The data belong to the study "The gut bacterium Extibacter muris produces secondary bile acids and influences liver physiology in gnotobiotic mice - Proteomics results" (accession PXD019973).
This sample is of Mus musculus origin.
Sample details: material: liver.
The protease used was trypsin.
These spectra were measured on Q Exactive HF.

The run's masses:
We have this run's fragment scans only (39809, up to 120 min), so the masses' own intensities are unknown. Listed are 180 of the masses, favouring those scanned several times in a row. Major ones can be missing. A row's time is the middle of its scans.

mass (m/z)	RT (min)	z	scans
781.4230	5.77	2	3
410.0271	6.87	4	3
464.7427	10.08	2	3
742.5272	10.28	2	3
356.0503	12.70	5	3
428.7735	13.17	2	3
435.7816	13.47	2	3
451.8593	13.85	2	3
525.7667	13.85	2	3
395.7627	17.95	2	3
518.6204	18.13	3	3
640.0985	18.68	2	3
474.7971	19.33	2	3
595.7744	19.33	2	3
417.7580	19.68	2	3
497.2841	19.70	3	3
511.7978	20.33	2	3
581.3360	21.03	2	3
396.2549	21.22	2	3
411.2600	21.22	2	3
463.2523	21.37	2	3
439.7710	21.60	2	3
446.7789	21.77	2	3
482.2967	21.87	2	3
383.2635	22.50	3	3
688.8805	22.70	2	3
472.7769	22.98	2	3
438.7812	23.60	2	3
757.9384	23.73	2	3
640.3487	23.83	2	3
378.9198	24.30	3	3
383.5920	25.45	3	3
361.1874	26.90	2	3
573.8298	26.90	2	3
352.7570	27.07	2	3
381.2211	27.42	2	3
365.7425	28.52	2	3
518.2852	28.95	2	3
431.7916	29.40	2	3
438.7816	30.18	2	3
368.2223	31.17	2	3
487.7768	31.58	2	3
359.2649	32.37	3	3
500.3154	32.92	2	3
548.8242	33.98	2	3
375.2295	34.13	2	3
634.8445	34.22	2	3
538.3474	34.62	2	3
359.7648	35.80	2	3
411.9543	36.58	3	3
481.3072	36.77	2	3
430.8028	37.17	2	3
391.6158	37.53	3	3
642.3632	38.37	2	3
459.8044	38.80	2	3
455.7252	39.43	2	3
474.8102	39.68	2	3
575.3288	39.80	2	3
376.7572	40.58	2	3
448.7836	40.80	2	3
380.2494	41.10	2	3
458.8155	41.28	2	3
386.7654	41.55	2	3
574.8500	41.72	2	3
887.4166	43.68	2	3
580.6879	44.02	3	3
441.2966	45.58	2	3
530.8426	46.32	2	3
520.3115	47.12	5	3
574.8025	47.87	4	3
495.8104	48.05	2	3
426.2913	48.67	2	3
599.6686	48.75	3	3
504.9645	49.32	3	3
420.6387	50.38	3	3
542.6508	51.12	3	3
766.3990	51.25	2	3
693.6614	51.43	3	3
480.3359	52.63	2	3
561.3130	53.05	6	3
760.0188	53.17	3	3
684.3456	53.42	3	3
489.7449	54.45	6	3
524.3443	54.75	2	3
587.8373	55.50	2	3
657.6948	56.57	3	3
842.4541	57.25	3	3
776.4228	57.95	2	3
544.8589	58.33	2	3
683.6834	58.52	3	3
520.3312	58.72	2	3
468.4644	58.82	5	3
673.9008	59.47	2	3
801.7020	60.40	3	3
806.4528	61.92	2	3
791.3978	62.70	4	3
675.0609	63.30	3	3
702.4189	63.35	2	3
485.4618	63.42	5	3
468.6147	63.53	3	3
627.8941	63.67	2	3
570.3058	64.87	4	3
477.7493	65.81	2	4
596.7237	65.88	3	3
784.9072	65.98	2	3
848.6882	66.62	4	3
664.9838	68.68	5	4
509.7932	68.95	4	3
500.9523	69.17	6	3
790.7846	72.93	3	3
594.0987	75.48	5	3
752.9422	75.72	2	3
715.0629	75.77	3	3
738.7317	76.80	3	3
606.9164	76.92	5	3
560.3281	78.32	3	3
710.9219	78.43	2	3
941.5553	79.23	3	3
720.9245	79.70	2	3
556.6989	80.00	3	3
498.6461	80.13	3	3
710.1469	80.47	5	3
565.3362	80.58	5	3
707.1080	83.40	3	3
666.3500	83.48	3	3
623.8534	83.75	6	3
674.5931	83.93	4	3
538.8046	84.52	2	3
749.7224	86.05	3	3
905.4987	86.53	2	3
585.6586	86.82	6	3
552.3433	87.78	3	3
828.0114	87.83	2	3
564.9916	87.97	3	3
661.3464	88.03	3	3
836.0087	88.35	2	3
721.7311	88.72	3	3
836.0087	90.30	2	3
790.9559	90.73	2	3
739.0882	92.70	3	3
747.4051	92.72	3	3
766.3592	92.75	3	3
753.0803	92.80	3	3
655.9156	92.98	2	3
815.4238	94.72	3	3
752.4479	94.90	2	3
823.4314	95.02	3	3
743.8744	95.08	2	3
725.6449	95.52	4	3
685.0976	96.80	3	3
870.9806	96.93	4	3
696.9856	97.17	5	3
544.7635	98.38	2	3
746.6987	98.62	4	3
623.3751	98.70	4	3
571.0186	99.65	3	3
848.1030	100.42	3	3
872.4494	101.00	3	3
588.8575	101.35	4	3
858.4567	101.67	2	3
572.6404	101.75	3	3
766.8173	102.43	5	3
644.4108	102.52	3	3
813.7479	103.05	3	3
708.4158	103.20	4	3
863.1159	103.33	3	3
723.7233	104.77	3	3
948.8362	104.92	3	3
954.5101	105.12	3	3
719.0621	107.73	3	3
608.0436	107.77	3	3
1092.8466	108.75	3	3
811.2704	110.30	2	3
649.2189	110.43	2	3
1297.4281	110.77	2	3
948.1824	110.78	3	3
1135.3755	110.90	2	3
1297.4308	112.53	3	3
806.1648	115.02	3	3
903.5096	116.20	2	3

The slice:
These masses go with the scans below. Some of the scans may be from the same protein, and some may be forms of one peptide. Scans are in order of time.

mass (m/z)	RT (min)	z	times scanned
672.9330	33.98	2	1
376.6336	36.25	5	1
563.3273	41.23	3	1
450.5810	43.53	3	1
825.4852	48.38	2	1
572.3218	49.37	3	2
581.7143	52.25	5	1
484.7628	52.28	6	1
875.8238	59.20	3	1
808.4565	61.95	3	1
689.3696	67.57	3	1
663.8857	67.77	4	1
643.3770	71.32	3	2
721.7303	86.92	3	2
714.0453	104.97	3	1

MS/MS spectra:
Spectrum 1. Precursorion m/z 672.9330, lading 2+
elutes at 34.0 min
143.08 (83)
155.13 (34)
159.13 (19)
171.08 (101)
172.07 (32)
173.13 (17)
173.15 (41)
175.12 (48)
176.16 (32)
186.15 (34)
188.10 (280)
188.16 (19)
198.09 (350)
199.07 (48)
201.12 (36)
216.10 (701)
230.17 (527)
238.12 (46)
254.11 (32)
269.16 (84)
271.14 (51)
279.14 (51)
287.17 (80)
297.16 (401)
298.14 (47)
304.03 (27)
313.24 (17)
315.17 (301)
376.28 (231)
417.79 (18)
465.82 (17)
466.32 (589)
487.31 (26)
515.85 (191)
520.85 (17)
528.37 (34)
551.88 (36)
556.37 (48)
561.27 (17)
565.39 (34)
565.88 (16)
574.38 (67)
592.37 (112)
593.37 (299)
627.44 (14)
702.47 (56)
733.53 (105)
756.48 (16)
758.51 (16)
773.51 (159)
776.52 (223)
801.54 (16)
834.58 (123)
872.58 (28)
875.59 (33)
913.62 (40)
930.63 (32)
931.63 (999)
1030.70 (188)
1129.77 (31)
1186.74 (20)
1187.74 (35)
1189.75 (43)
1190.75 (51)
Possible sequences: {"NTVVPTK(tmt)K(tmt)": "near certain, 99%"}
Peak identities: y4 at 931.63 | b2 at 216.10 | y4²⁺ at 466.32 | intact tag at 230.17 | b3-H2O at 297.16 | b2-H2O at 198.09 | b3 at 315.17 | a2 at 188.10 | y1 at 376.28 | y5²⁺ at 515.85 | y5 at 1030.70 | y3 at 834.58 | y2 at 733.53 | a3 at 287.17 | b2-NH3 at 199.07 | int(PTK(tmt)) at 556.37 | b3-NH3 at 298.14 | y4-H2O at 913.62 | int(TV) at 201.12 | y6²⁺ at 565.39 | y6 at 1129.77 | int(TV-CO) at 173.13

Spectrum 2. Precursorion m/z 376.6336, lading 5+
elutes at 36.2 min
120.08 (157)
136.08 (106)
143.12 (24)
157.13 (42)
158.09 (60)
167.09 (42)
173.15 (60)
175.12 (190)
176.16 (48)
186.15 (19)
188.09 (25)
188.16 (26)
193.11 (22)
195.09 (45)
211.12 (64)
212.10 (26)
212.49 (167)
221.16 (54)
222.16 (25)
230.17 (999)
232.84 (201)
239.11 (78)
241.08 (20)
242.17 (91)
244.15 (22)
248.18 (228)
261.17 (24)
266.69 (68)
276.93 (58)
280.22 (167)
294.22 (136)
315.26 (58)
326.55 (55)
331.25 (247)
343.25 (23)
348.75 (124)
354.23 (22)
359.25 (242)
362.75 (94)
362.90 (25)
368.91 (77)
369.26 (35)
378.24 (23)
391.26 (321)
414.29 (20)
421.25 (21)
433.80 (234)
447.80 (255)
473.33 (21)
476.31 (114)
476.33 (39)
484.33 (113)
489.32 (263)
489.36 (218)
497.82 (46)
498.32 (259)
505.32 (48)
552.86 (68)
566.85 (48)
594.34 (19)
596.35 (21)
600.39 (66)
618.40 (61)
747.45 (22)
Possible sequences: {"(tmt)-K(tmt)HGLTHEELK(tmt)": "near certain, 99%"}
Peak identities: intact tag at 230.17 | b3²⁺ at 391.26 | b5-H2O²⁺ at 489.32 | b5²⁺ at 498.32 | b4²⁺ at 447.80 | y1-NH3 at 359.25 | y2 at 489.36 | b1²⁺ at 294.22 | b2²⁺ at 362.75 | b2³⁺ at 242.17 | y3-H2O at 600.39 | y3 at 618.40 | b6²⁺ at 566.85 | b3³⁺ at 261.17 | b6³⁺ at 378.24 | y4 at 747.45 | b2-NH3²⁺ at 354.23 | b7³⁺ at 421.25

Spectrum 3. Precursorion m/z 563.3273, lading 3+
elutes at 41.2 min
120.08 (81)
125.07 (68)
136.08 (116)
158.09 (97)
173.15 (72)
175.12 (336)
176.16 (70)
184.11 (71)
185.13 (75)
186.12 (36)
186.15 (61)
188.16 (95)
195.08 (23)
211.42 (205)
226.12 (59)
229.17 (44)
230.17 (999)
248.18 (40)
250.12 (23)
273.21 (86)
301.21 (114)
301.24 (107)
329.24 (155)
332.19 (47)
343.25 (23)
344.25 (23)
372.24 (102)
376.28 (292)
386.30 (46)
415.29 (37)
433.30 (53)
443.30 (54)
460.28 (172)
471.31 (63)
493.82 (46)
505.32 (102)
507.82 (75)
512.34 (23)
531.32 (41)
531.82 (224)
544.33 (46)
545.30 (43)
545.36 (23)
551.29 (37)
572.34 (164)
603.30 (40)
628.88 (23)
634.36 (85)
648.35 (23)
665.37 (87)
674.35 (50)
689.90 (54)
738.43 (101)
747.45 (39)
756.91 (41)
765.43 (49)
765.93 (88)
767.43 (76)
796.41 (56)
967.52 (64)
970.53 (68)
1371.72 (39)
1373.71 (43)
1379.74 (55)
Possible sequences: {"(tmt)-AAVGK(tmt)EEIQER": "near certain, 99%"}
Peak identities: intact tag at 230.17 | y1 at 175.12 | b7²⁺ at 572.34 | b1 at 301.21 | b2 at 372.24 | y1-NH3 at 158.09 | a1 at 273.21 | b6²⁺ at 507.82 | b3 at 471.31 | b5²⁺ at 443.30 | y5 at 674.35 | int(GK(tmt)E) at 544.33 | y4 at 545.30 | b8²⁺ at 628.88 | a2 at 344.25

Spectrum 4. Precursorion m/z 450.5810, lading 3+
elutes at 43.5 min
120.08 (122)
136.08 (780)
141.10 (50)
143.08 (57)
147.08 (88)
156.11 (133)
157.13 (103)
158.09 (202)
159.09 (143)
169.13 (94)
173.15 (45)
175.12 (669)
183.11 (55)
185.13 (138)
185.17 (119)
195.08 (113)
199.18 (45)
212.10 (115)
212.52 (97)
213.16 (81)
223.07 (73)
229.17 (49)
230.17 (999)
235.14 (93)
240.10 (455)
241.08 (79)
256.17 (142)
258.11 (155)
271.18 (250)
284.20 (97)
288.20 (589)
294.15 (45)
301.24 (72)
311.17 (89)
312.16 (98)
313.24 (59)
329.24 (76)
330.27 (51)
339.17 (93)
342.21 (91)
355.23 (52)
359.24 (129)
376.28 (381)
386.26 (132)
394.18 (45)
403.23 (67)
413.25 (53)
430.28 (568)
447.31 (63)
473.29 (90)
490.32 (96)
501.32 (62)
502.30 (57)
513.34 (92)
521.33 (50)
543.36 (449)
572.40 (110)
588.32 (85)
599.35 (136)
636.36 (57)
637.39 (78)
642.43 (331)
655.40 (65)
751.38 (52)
Possible sequences: {"YK(tmt)DDPVDLR": "near certain, 99%"}
Peak identities: intact tag at 230.17 | immonium Y at 136.08 | y1 at 175.12 | y2 at 288.20 | y2-NH3 at 271.18 | y1-NH3 at 158.09 | y5 at 599.35 | int(DPV) at 312.16 | int(K(tmt)DD) at 588.32 | y3 at 403.23 | b3 at 636.36 | y4 at 502.30 | b4 at 751.38 | b2 at 521.33

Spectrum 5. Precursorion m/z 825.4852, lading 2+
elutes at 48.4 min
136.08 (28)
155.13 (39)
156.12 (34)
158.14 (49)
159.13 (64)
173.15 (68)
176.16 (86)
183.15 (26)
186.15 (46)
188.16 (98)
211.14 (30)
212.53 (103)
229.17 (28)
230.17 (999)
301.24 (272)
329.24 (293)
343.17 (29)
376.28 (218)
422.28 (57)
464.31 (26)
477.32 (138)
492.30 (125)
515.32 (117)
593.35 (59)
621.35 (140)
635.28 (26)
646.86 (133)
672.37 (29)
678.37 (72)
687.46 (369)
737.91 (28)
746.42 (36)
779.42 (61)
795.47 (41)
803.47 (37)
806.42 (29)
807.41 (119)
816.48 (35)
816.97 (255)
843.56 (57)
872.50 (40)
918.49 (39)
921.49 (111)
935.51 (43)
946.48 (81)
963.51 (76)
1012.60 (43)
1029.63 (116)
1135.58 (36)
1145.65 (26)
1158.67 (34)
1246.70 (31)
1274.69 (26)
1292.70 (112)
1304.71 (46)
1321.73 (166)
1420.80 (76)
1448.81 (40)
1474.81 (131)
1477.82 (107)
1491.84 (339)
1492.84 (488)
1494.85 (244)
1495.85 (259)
Possible sequences: {"(tmt)-VYEGERPLTK(tmt)": "near certain, 99%"}
Peak identities: intact tag at 230.17 | y4 at 687.46 | b1 at 329.24 | a1 at 301.24 | parent-NH3²⁺ at 816.97 | y1 at 376.28 | y9 at 1321.73 | b3 at 621.35 | y2 at 477.32 | b2 at 492.30 | b5 at 807.41 | y7²⁺ at 515.32 | y7 at 1029.63 | b6-NH3 at 946.48 | b6 at 963.51 | b4 at 678.37 | a5 at 779.42 | a3 at 593.35 | y5 at 843.56 | y5²⁺ at 422.28 | y9-NH3 at 1304.71 | a6 at 935.51 | y7-NH3 at 1012.60 | parent-H2O²⁺ at 816.48 | y8 at 1158.67 | a9 at 1246.70 | int(PL) at 211.14 | int(GER) at 343.17 | immonium Y at 136.08 | a2 at 464.31 | b9 at 1274.69 | int(PL-CO) at 183.15

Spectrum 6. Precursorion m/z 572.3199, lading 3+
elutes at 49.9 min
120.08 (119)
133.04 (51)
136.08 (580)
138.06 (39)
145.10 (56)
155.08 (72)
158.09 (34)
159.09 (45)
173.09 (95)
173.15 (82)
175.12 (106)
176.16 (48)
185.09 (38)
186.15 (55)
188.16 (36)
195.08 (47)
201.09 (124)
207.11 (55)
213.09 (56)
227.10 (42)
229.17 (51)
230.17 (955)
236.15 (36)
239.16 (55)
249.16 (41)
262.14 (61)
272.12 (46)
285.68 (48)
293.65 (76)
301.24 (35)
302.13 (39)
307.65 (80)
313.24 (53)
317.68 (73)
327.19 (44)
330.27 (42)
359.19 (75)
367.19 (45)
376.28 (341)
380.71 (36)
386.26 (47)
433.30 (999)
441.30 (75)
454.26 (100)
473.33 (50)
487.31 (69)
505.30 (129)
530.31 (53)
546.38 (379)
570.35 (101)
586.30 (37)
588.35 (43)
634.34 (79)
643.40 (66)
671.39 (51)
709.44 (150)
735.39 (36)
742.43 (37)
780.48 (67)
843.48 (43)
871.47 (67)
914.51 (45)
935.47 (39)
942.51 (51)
Possible sequences: {"M(ox)K(tmt)ETAEAYLGK(tmt)": "near certain, 99%"}
Peak identities: y2 at 433.30 | intact tag at 230.17 | immonium Y at 136.08 | y3 at 546.38 | y1 at 376.28 | y4 at 709.44 | b2 at 505.30 | int(AE) at 201.09 | b3-CH4SO at 570.35 | int(TA) at 173.09 | b3 at 634.34 | b4-H2O²⁺ at 359.19 | b2-CH4SO at 441.30 | b3²⁺ at 317.68 | int(TA-H2O) at 155.08 | int(K(tmt)E) at 487.31 | y5 at 780.48 | b6-CH4SO at 871.47 | int(TA-CO) at 145.10 | b7-CH4SO at 942.51 | b4-CH4SO at 671.39 | int(AEA) at 272.12 | int(K(tmt)ET) at 588.35 | int(ETA) at 302.13 | b6 at 935.47 | b5-CH4SO at 742.43 | b4 at 735.39

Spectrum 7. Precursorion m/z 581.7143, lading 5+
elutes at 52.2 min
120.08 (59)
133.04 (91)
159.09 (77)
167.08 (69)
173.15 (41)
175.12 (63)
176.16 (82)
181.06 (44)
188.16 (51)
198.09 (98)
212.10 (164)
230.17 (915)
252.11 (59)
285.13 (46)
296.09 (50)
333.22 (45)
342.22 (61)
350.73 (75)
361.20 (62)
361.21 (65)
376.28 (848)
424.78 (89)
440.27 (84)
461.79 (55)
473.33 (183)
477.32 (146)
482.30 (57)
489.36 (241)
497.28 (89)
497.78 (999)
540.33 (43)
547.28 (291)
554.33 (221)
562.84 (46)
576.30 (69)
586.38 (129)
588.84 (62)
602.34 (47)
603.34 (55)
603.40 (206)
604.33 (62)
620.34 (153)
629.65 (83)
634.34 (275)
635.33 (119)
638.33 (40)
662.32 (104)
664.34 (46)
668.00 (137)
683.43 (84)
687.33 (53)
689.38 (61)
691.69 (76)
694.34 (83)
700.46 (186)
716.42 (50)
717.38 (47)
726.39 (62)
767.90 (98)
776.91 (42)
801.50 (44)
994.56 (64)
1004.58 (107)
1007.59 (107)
Possible sequences: {"(tmt)-MADFHK(tmt)EELDEHDK(tmt)DK(tmt) picked at isotope +1": "very likely, 85%"}
Peak identities: intact tag at 230.17 | y1 at 376.28 | b3 at 547.28 | y3²⁺ at 424.78 | b4 at 694.34 | b1 at 361.21 | immonium F at 120.08 | y4²⁺ at 482.30 | a1 at 333.22

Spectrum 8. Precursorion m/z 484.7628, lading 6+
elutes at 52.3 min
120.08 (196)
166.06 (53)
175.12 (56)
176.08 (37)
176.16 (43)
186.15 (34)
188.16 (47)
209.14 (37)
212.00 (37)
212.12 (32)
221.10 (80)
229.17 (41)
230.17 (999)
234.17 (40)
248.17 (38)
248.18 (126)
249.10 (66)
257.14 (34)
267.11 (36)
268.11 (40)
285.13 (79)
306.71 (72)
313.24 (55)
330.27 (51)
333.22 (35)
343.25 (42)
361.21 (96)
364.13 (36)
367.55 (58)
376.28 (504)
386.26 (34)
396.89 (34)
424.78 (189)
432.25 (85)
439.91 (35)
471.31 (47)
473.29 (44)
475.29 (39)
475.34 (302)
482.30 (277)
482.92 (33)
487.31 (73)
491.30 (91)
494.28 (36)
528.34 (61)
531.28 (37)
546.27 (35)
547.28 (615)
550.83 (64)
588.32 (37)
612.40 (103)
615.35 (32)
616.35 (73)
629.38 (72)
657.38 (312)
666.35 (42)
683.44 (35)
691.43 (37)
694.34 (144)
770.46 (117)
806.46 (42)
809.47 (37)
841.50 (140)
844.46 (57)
Possible sequences: {"(tmt)-MADFHK(tmt)EELDEHDK(tmt)DK(tmt)": "near certain, 99%"}
Peak identities: intact tag at 230.17 | b3 at 547.28 | y1 at 376.28 | y4²⁺ at 482.30 | immonium F at 120.08 | y3²⁺ at 424.78 | b4 at 694.34 | b1 at 361.21 | y2 at 491.30 | b2 at 432.25 | int(K(tmt)EE) at 616.35 | y5²⁺ at 550.83 | y5³⁺ at 367.55 | y2-H2O at 473.29 | a4 at 666.35 | int(DK(tmt)D) at 588.32 | a1 at 333.22 | b7³⁺ at 439.91 | b6³⁺ at 396.89 | b8³⁺ at 482.92 | y6²⁺ at 615.35

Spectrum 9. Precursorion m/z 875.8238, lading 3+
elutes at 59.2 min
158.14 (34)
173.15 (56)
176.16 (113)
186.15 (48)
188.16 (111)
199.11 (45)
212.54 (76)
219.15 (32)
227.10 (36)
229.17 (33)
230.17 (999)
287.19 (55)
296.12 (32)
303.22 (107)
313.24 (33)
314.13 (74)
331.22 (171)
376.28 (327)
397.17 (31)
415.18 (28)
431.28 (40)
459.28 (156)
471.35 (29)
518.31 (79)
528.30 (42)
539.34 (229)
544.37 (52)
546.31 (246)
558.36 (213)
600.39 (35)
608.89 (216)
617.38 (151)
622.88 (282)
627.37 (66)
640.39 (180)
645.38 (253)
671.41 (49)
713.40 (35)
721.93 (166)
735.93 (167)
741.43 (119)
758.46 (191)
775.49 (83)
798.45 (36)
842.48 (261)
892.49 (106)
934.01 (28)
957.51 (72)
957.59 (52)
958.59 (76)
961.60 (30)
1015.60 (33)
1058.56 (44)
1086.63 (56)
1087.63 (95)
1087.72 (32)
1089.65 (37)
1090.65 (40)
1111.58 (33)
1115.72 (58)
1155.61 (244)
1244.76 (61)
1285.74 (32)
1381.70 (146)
Possible sequences: {"(tmt)-TQSVLK(tmt)EPEPTDTTTYK(tmt)": "near certain, 99%"}
Peak identities: intact tag at 230.17 | y1 at 376.28 | b7²⁺ at 622.88 | y5 at 842.48 | b4 at 645.38 | b3 at 546.31 | y8 at 1155.61 | y2 at 539.34 | b6²⁺ at 558.36 | b5 at 758.46 | y3 at 640.39 | b1 at 331.22 | b9²⁺ at 735.93 | b2 at 459.28 | a4 at 617.38 | y10 at 1381.70 | y4 at 741.43 | a1 at 303.22 | b12²⁺ at 892.49 | a3 at 518.31 | int(PTD) at 314.13 | y6 at 957.51 | b4-H2O at 627.37 | b7 at 1244.76 | b6 at 1115.72 | b8²⁺ at 671.41 | int(PT) at 199.11 | y7 at 1058.56 | b3-H2O at 528.30 | a2 at 431.28 | int(EP) at 227.10 | int(LK(tmt)E) at 600.39 | int(K(tmt)EPE) at 713.40 | int(PTD-H2O) at 296.12 | a6 at 1087.72 | int(LK(tmt)) at 471.35 | b13-H2O²⁺ at 934.01 | int(PTDT) at 415.18

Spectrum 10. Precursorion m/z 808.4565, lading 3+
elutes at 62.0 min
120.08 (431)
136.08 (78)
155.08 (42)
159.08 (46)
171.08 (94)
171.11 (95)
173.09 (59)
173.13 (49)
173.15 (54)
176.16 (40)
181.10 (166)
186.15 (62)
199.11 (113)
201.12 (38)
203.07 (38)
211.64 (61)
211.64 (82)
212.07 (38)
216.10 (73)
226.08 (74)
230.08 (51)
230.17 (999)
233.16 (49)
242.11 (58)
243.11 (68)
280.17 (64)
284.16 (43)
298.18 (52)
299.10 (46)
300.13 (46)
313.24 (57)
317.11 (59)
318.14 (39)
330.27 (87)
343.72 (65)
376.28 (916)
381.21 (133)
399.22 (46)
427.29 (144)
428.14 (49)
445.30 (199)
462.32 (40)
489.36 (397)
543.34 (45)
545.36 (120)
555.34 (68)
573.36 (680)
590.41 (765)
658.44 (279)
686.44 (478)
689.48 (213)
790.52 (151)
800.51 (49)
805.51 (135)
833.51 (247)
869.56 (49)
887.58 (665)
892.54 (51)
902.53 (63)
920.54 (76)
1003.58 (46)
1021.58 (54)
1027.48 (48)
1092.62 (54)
Possible sequences: {"K(tmt)SQIFSTASDNQPTVTIK(tmt)": "near certain, 98%"}
Peak identities: intact tag at 230.17 | y1 at 376.28 | y3 at 590.41 | b3 at 573.36 | y6 at 887.58 | b4 at 686.44 | immonium F at 120.08 | y2 at 489.36 | a4 at 658.44 | b5 at 833.51 | y4 at 689.48 | b2 at 445.30 | int(PT-H2O) at 181.10 | y5 at 790.52 | b2-H2O at 427.29 | a5 at 805.51 | a3 at 545.36 | int(PT) at 199.11 | int(PT-CO) at 171.11 | a1 at 330.27 | b6 at 920.54 | int(SQ) at 216.10 | int(NQ) at 243.11 | b3-H2O at 555.34 | b4²⁺ at 343.72 | int(PTV-H2O) at 280.17 | b6-H2O at 902.53 | int(SDN) at 317.11 | int(TA) at 173.09 | b7 at 1021.58 | b8 at 1092.62 | int(PTV) at 298.18 | int(DN) at 230.08 | a6 at 892.54 | y6-H2O at 869.56 | int(TV-CO) at 173.13 | b7-H2O at 1003.58 | int(SDN-H2O) at 299.10 | int(AS) at 159.08 | int(PTVT) at 399.22 | int(TA-H2O) at 155.08 | int(TV) at 201.12 | int(SD) at 203.07

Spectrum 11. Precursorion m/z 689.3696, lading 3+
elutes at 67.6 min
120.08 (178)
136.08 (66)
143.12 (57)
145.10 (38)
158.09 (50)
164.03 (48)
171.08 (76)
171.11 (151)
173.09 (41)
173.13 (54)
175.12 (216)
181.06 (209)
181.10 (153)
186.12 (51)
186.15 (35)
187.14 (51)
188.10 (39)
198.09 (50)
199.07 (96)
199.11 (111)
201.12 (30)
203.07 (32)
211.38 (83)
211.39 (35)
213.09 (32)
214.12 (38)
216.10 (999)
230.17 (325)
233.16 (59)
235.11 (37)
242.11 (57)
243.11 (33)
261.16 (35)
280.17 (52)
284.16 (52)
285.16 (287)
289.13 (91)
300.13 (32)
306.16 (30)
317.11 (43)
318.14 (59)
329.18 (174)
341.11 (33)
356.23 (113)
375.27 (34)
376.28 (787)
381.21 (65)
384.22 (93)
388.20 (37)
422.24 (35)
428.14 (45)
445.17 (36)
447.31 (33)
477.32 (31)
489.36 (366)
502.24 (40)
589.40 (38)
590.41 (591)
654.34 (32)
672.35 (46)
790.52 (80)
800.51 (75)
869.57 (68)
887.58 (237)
Compared with scan 10, this peptide measures about 357.26 Da lighter. The peaks in common include that scan's y1, y2, y3, y5 and y6. Moved by the same mass: that scan's b3 to 216.10 (b2 here), b4 to 329.18 (b3 here).
Possible sequences: {"SQIFSTASDNQPTVTIK(tmt)": "very likely, 90%"}
Peak identities: b2 at 216.10 | y1 at 376.28 | y3 at 590.41 | y2 at 489.36 | intact tag at 230.17 | y6 at 887.58 | immonium F at 120.08 | b3 at 329.18 | int(PT-H2O) at 181.10 | int(PT-CO) at 171.11 | int(PT) at 199.11 | b2-NH3 at 199.07 | y5 at 790.52 | y6-H2O at 869.57 | int(IF-CO) at 233.16 | int(TV-CO) at 173.13 | b2-H2O at 198.09 | int(SDN) at 317.11 | int(TA) at 173.09 | a2 at 188.10 | int(TA-CO) at 145.10 | int(FS) at 235.11 | int(SDNQ) at 445.17 | int(IF) at 261.16 | int(NQ) at 243.11 | int(SD) at 203.07 | int(TV) at 201.12

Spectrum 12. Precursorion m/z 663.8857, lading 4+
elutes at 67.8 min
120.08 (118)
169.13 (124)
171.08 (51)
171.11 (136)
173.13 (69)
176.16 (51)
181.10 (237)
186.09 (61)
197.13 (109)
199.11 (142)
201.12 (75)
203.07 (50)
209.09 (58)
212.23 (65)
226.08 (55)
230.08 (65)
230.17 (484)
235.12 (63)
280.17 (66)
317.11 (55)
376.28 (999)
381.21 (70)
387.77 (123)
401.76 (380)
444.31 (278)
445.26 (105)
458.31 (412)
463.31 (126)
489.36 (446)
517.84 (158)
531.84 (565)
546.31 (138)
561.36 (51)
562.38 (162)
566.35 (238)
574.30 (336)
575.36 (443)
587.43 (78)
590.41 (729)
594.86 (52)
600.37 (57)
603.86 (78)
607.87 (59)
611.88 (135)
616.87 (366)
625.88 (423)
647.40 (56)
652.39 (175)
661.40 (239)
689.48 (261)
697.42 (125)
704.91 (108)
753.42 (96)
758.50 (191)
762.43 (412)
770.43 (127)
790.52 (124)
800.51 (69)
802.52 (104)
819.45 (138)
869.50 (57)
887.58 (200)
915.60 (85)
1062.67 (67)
Relative to scan 10, this peptide measures about 229.17 Da heavier. The peaks in common include that scan's y1, y2, y3, y4, y5 and y6. Moved by the same mass, divided by the ion's charge: scan 10's b3 to 802.52, b4 to 915.60, b4²⁺ to 458.31, b5 to 1062.67.
Possible sequences: {"(tmt)-K(tmt)SQIFSTASDNQPTVTIK(tmt)": "near certain, 99%"}
Peak identities: y1 at 376.28 | y3 at 590.41 | b5²⁺ at 531.84 | intact tag at 230.17 | y2 at 489.36 | b6²⁺ at 575.36 | b7²⁺ at 625.88 | b4²⁺ at 458.31 | b10²⁺ at 762.43 | b3²⁺ at 401.76 | b7-H2O²⁺ at 616.87 | y4 at 689.48 | b8²⁺ at 661.40 | b6-H2O²⁺ at 566.35 | int(PT-H2O) at 181.10 | y6 at 887.58 | b8-H2O²⁺ at 652.39 | int(PT) at 199.11 | b11²⁺ at 819.45 | int(PT-CO) at 171.11 | y5 at 790.52 | immonium F at 120.08 | b9²⁺ at 704.91 | b3 at 802.52 | b10-H2O²⁺ at 753.42 | b4 at 915.60 | b1 at 587.43 | int(TV) at 201.12 | int(TV-CO) at 173.13 | b5 at 1062.67 | int(DN) at 230.08 | int(SDN) at 317.11 | int(SD) at 203.07

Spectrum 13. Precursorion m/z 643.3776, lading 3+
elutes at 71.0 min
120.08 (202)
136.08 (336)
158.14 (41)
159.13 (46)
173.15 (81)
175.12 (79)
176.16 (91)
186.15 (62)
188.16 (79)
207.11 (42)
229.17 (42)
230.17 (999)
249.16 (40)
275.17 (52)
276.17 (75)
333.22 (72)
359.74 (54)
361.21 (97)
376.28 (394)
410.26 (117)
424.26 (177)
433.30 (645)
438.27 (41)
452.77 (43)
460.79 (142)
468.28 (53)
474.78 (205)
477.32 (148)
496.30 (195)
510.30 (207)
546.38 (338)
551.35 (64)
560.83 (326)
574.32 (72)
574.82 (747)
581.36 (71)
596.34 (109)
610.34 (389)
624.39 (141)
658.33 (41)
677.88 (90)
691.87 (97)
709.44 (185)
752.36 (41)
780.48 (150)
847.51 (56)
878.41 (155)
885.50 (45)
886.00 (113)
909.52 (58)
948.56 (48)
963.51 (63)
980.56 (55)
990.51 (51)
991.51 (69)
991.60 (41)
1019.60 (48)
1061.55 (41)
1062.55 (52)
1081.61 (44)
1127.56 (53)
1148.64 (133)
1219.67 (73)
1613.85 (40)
Compared with scan 6, the neutral mass is about 213.17 Da heavier. The peaks in common include that scan's y1, y2, y3, y4 and y5. Moved by the same mass, divided by the ion's charge: scan 6's b3 to 847.51, b3²⁺ to 424.26, b4 to 948.56, b6 to 1148.64.
Possible sequences: {"(tmt)-MK(tmt)ETAEAYLGK(tmt)": "near certain, 99%"}
Peak identities: intact tag at 230.17 | b6²⁺ at 574.82 | y2 at 433.30 | y1 at 376.28 | b7²⁺ at 610.34 | y3 at 546.38 | immonium Y at 136.08 | b5²⁺ at 510.30 | b4²⁺ at 474.78 | y4 at 709.44 | b3²⁺ at 424.26 | y5 at 780.48 | b6 at 1148.64 | b1 at 361.21 | b8²⁺ at 691.87 | b7 at 1219.67 | a1 at 333.22 | y6 at 909.52 | b3 at 847.51 | y7 at 980.56 | b2²⁺ at 359.74 | b5 at 1019.60 | b4 at 948.56 | y8 at 1081.61 | a5 at 991.60

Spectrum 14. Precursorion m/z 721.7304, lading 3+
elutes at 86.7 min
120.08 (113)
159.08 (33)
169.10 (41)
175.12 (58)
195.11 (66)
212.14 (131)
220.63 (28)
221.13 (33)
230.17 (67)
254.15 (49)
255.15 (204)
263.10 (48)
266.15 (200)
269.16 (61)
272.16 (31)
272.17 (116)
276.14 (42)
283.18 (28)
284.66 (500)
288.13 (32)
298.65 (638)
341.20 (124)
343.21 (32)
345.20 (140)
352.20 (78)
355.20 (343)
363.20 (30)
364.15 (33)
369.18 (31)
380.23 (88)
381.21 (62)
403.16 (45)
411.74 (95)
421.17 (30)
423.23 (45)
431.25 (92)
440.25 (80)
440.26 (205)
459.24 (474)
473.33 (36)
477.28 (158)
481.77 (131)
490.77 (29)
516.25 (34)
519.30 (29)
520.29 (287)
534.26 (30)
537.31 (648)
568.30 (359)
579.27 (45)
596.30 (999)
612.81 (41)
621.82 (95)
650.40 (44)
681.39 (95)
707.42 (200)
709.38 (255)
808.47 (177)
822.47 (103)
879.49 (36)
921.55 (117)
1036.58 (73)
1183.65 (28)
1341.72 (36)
Possible sequences: {"(tmt)-DNHLLGTFDLTGIPPAPR": "near certain, 99%"}
Peak identities: b3 at 596.30 | y5 at 537.31 | b3²⁺ at 298.65 | b2 at 459.24 | a3 at 568.30 | b4²⁺ at 355.20 | y5-NH3 at 520.29 | b4 at 709.38 | y4 at 440.26 | y2-NH3 at 255.15 | y7 at 707.42 | int(PPA) at 266.15 | y8 at 808.47 | b1 at 345.20 | b7-H2O²⁺ at 481.77 | y9 at 921.55 | y2 at 272.17 | immonium F at 120.08 | b5 at 822.47 | b9²⁺ at 621.82 | a4 at 681.39 | b5²⁺ at 411.74 | a2 at 431.25 | b6²⁺ at 440.25 | y10 at 1036.58 | intact tag at 230.17 | int(PP) at 195.11 | y5²⁺ at 269.16 | y1 at 175.12 | int(LGT-H2O) at 254.15 | int(FD) at 263.10 | y4-NH3 at 423.23 | b3-NH3 at 579.27 | y6 at 650.40 | int(PA) at 169.10 | b9-H2O²⁺ at 612.81 | y13 at 1341.72 | b6 at 879.49 | int(GT) at 159.08 | int(TFD) at 364.15 | y3 at 343.21 | int(LGT) at 272.16 | int(PPAP) at 363.20 | int(GTFD) at 421.17 | b7²⁺ at 490.77 | y11 at 1183.65 | y4²⁺ at 220.63

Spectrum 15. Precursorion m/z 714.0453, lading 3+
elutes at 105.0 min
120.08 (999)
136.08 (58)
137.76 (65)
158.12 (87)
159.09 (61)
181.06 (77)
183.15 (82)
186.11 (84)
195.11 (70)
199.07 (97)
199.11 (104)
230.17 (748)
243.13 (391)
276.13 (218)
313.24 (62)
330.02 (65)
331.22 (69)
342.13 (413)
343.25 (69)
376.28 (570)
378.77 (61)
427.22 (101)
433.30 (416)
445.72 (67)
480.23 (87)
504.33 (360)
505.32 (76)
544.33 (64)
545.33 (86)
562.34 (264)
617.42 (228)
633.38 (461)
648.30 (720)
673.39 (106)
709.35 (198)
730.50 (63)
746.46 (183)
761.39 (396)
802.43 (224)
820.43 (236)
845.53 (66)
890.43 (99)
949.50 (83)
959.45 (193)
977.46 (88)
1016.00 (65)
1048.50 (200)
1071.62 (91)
Possible sequences: {"(tmt)-TSDDIESAFQALAEGK(tmt)": "near certain, 99%"}
Peak identities: immonium F at 120.08 | intact tag at 230.17 | b4 at 648.30 | y1 at 376.28 | y4 at 633.38 | y2 at 433.30 | b5 at 761.39 | int(IE) at 243.13 | y3 at 562.34 | int(FQ) at 276.13 | b8 at 1048.50 | b7-H2O at 959.45 | y5 at 746.46 | b6 at 890.43 | b7 at 977.46 | b1 at 331.22 | y3-H2O at 544.33

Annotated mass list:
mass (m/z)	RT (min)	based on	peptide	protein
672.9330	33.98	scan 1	NTVVPTK(tmt)K(tmt)	Hspa5
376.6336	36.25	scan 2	(tmt)-K(tmt)HGLTHEELK(tmt)	Thrap3
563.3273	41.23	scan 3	(tmt)-AAVGK(tmt)EEIQER	Spta1
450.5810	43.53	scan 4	YK(tmt)DDPVDLR	Thrap3
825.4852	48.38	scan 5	(tmt)-VYEGERPLTK(tmt)	Hspa5
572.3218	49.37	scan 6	M(ox)K(tmt)ETAEAYLGK(tmt)	Hspa5
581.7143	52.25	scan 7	(tmt)-MADFHK(tmt)EELDEHDK(tmt)DK(tmt) picked at isotope +1	Thrap3
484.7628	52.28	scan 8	(tmt)-MADFHK(tmt)EELDEHDK(tmt)DK(tmt)	Thrap3
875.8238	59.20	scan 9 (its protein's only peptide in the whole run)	(tmt)-TQSVLK(tmt)EPEPTDTTTYK(tmt)	Ndufv3 (rests on one peptide)
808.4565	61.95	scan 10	K(tmt)SQIFSTASDNQPTVTIK(tmt)	Hspa5
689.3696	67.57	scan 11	SQIFSTASDNQPTVTIK(tmt)	Hspa5
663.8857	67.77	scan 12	(tmt)-K(tmt)SQIFSTASDNQPTVTIK(tmt)	Hspa5
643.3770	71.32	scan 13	(tmt)-MK(tmt)ETAEAYLGK(tmt)	Hspa5
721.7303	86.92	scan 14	(tmt)-DNHLLGTFDLTGIPPAPR	Hspa5
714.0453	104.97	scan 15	(tmt)-TSDDIESAFQALAEGK(tmt)	Spta1

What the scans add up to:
- Scans 1, 5, 6, 10, 11, 12, 13 and 14: 6 peptides of Endoplasmic reticulum chaperone BiP (Hspa5, P20029). These scans cover residues 154-164 and 441-493 of its 655 residues.
- Scans 2, 4, 7 and 8: 3 peptides of Thyroid hormone receptor-associated protein 3 (Thrap3, Q569Z6). These scans cover residues 419-434, 685-694 and 707-715 of its 951 residues.
- Scans 3 and 15: 2 peptides of Spectrin alpha chain, erythrocytic 1 (Spta1, P08032). These scans cover residues 1781-1791 and 2349-2364 of its 2415 residues.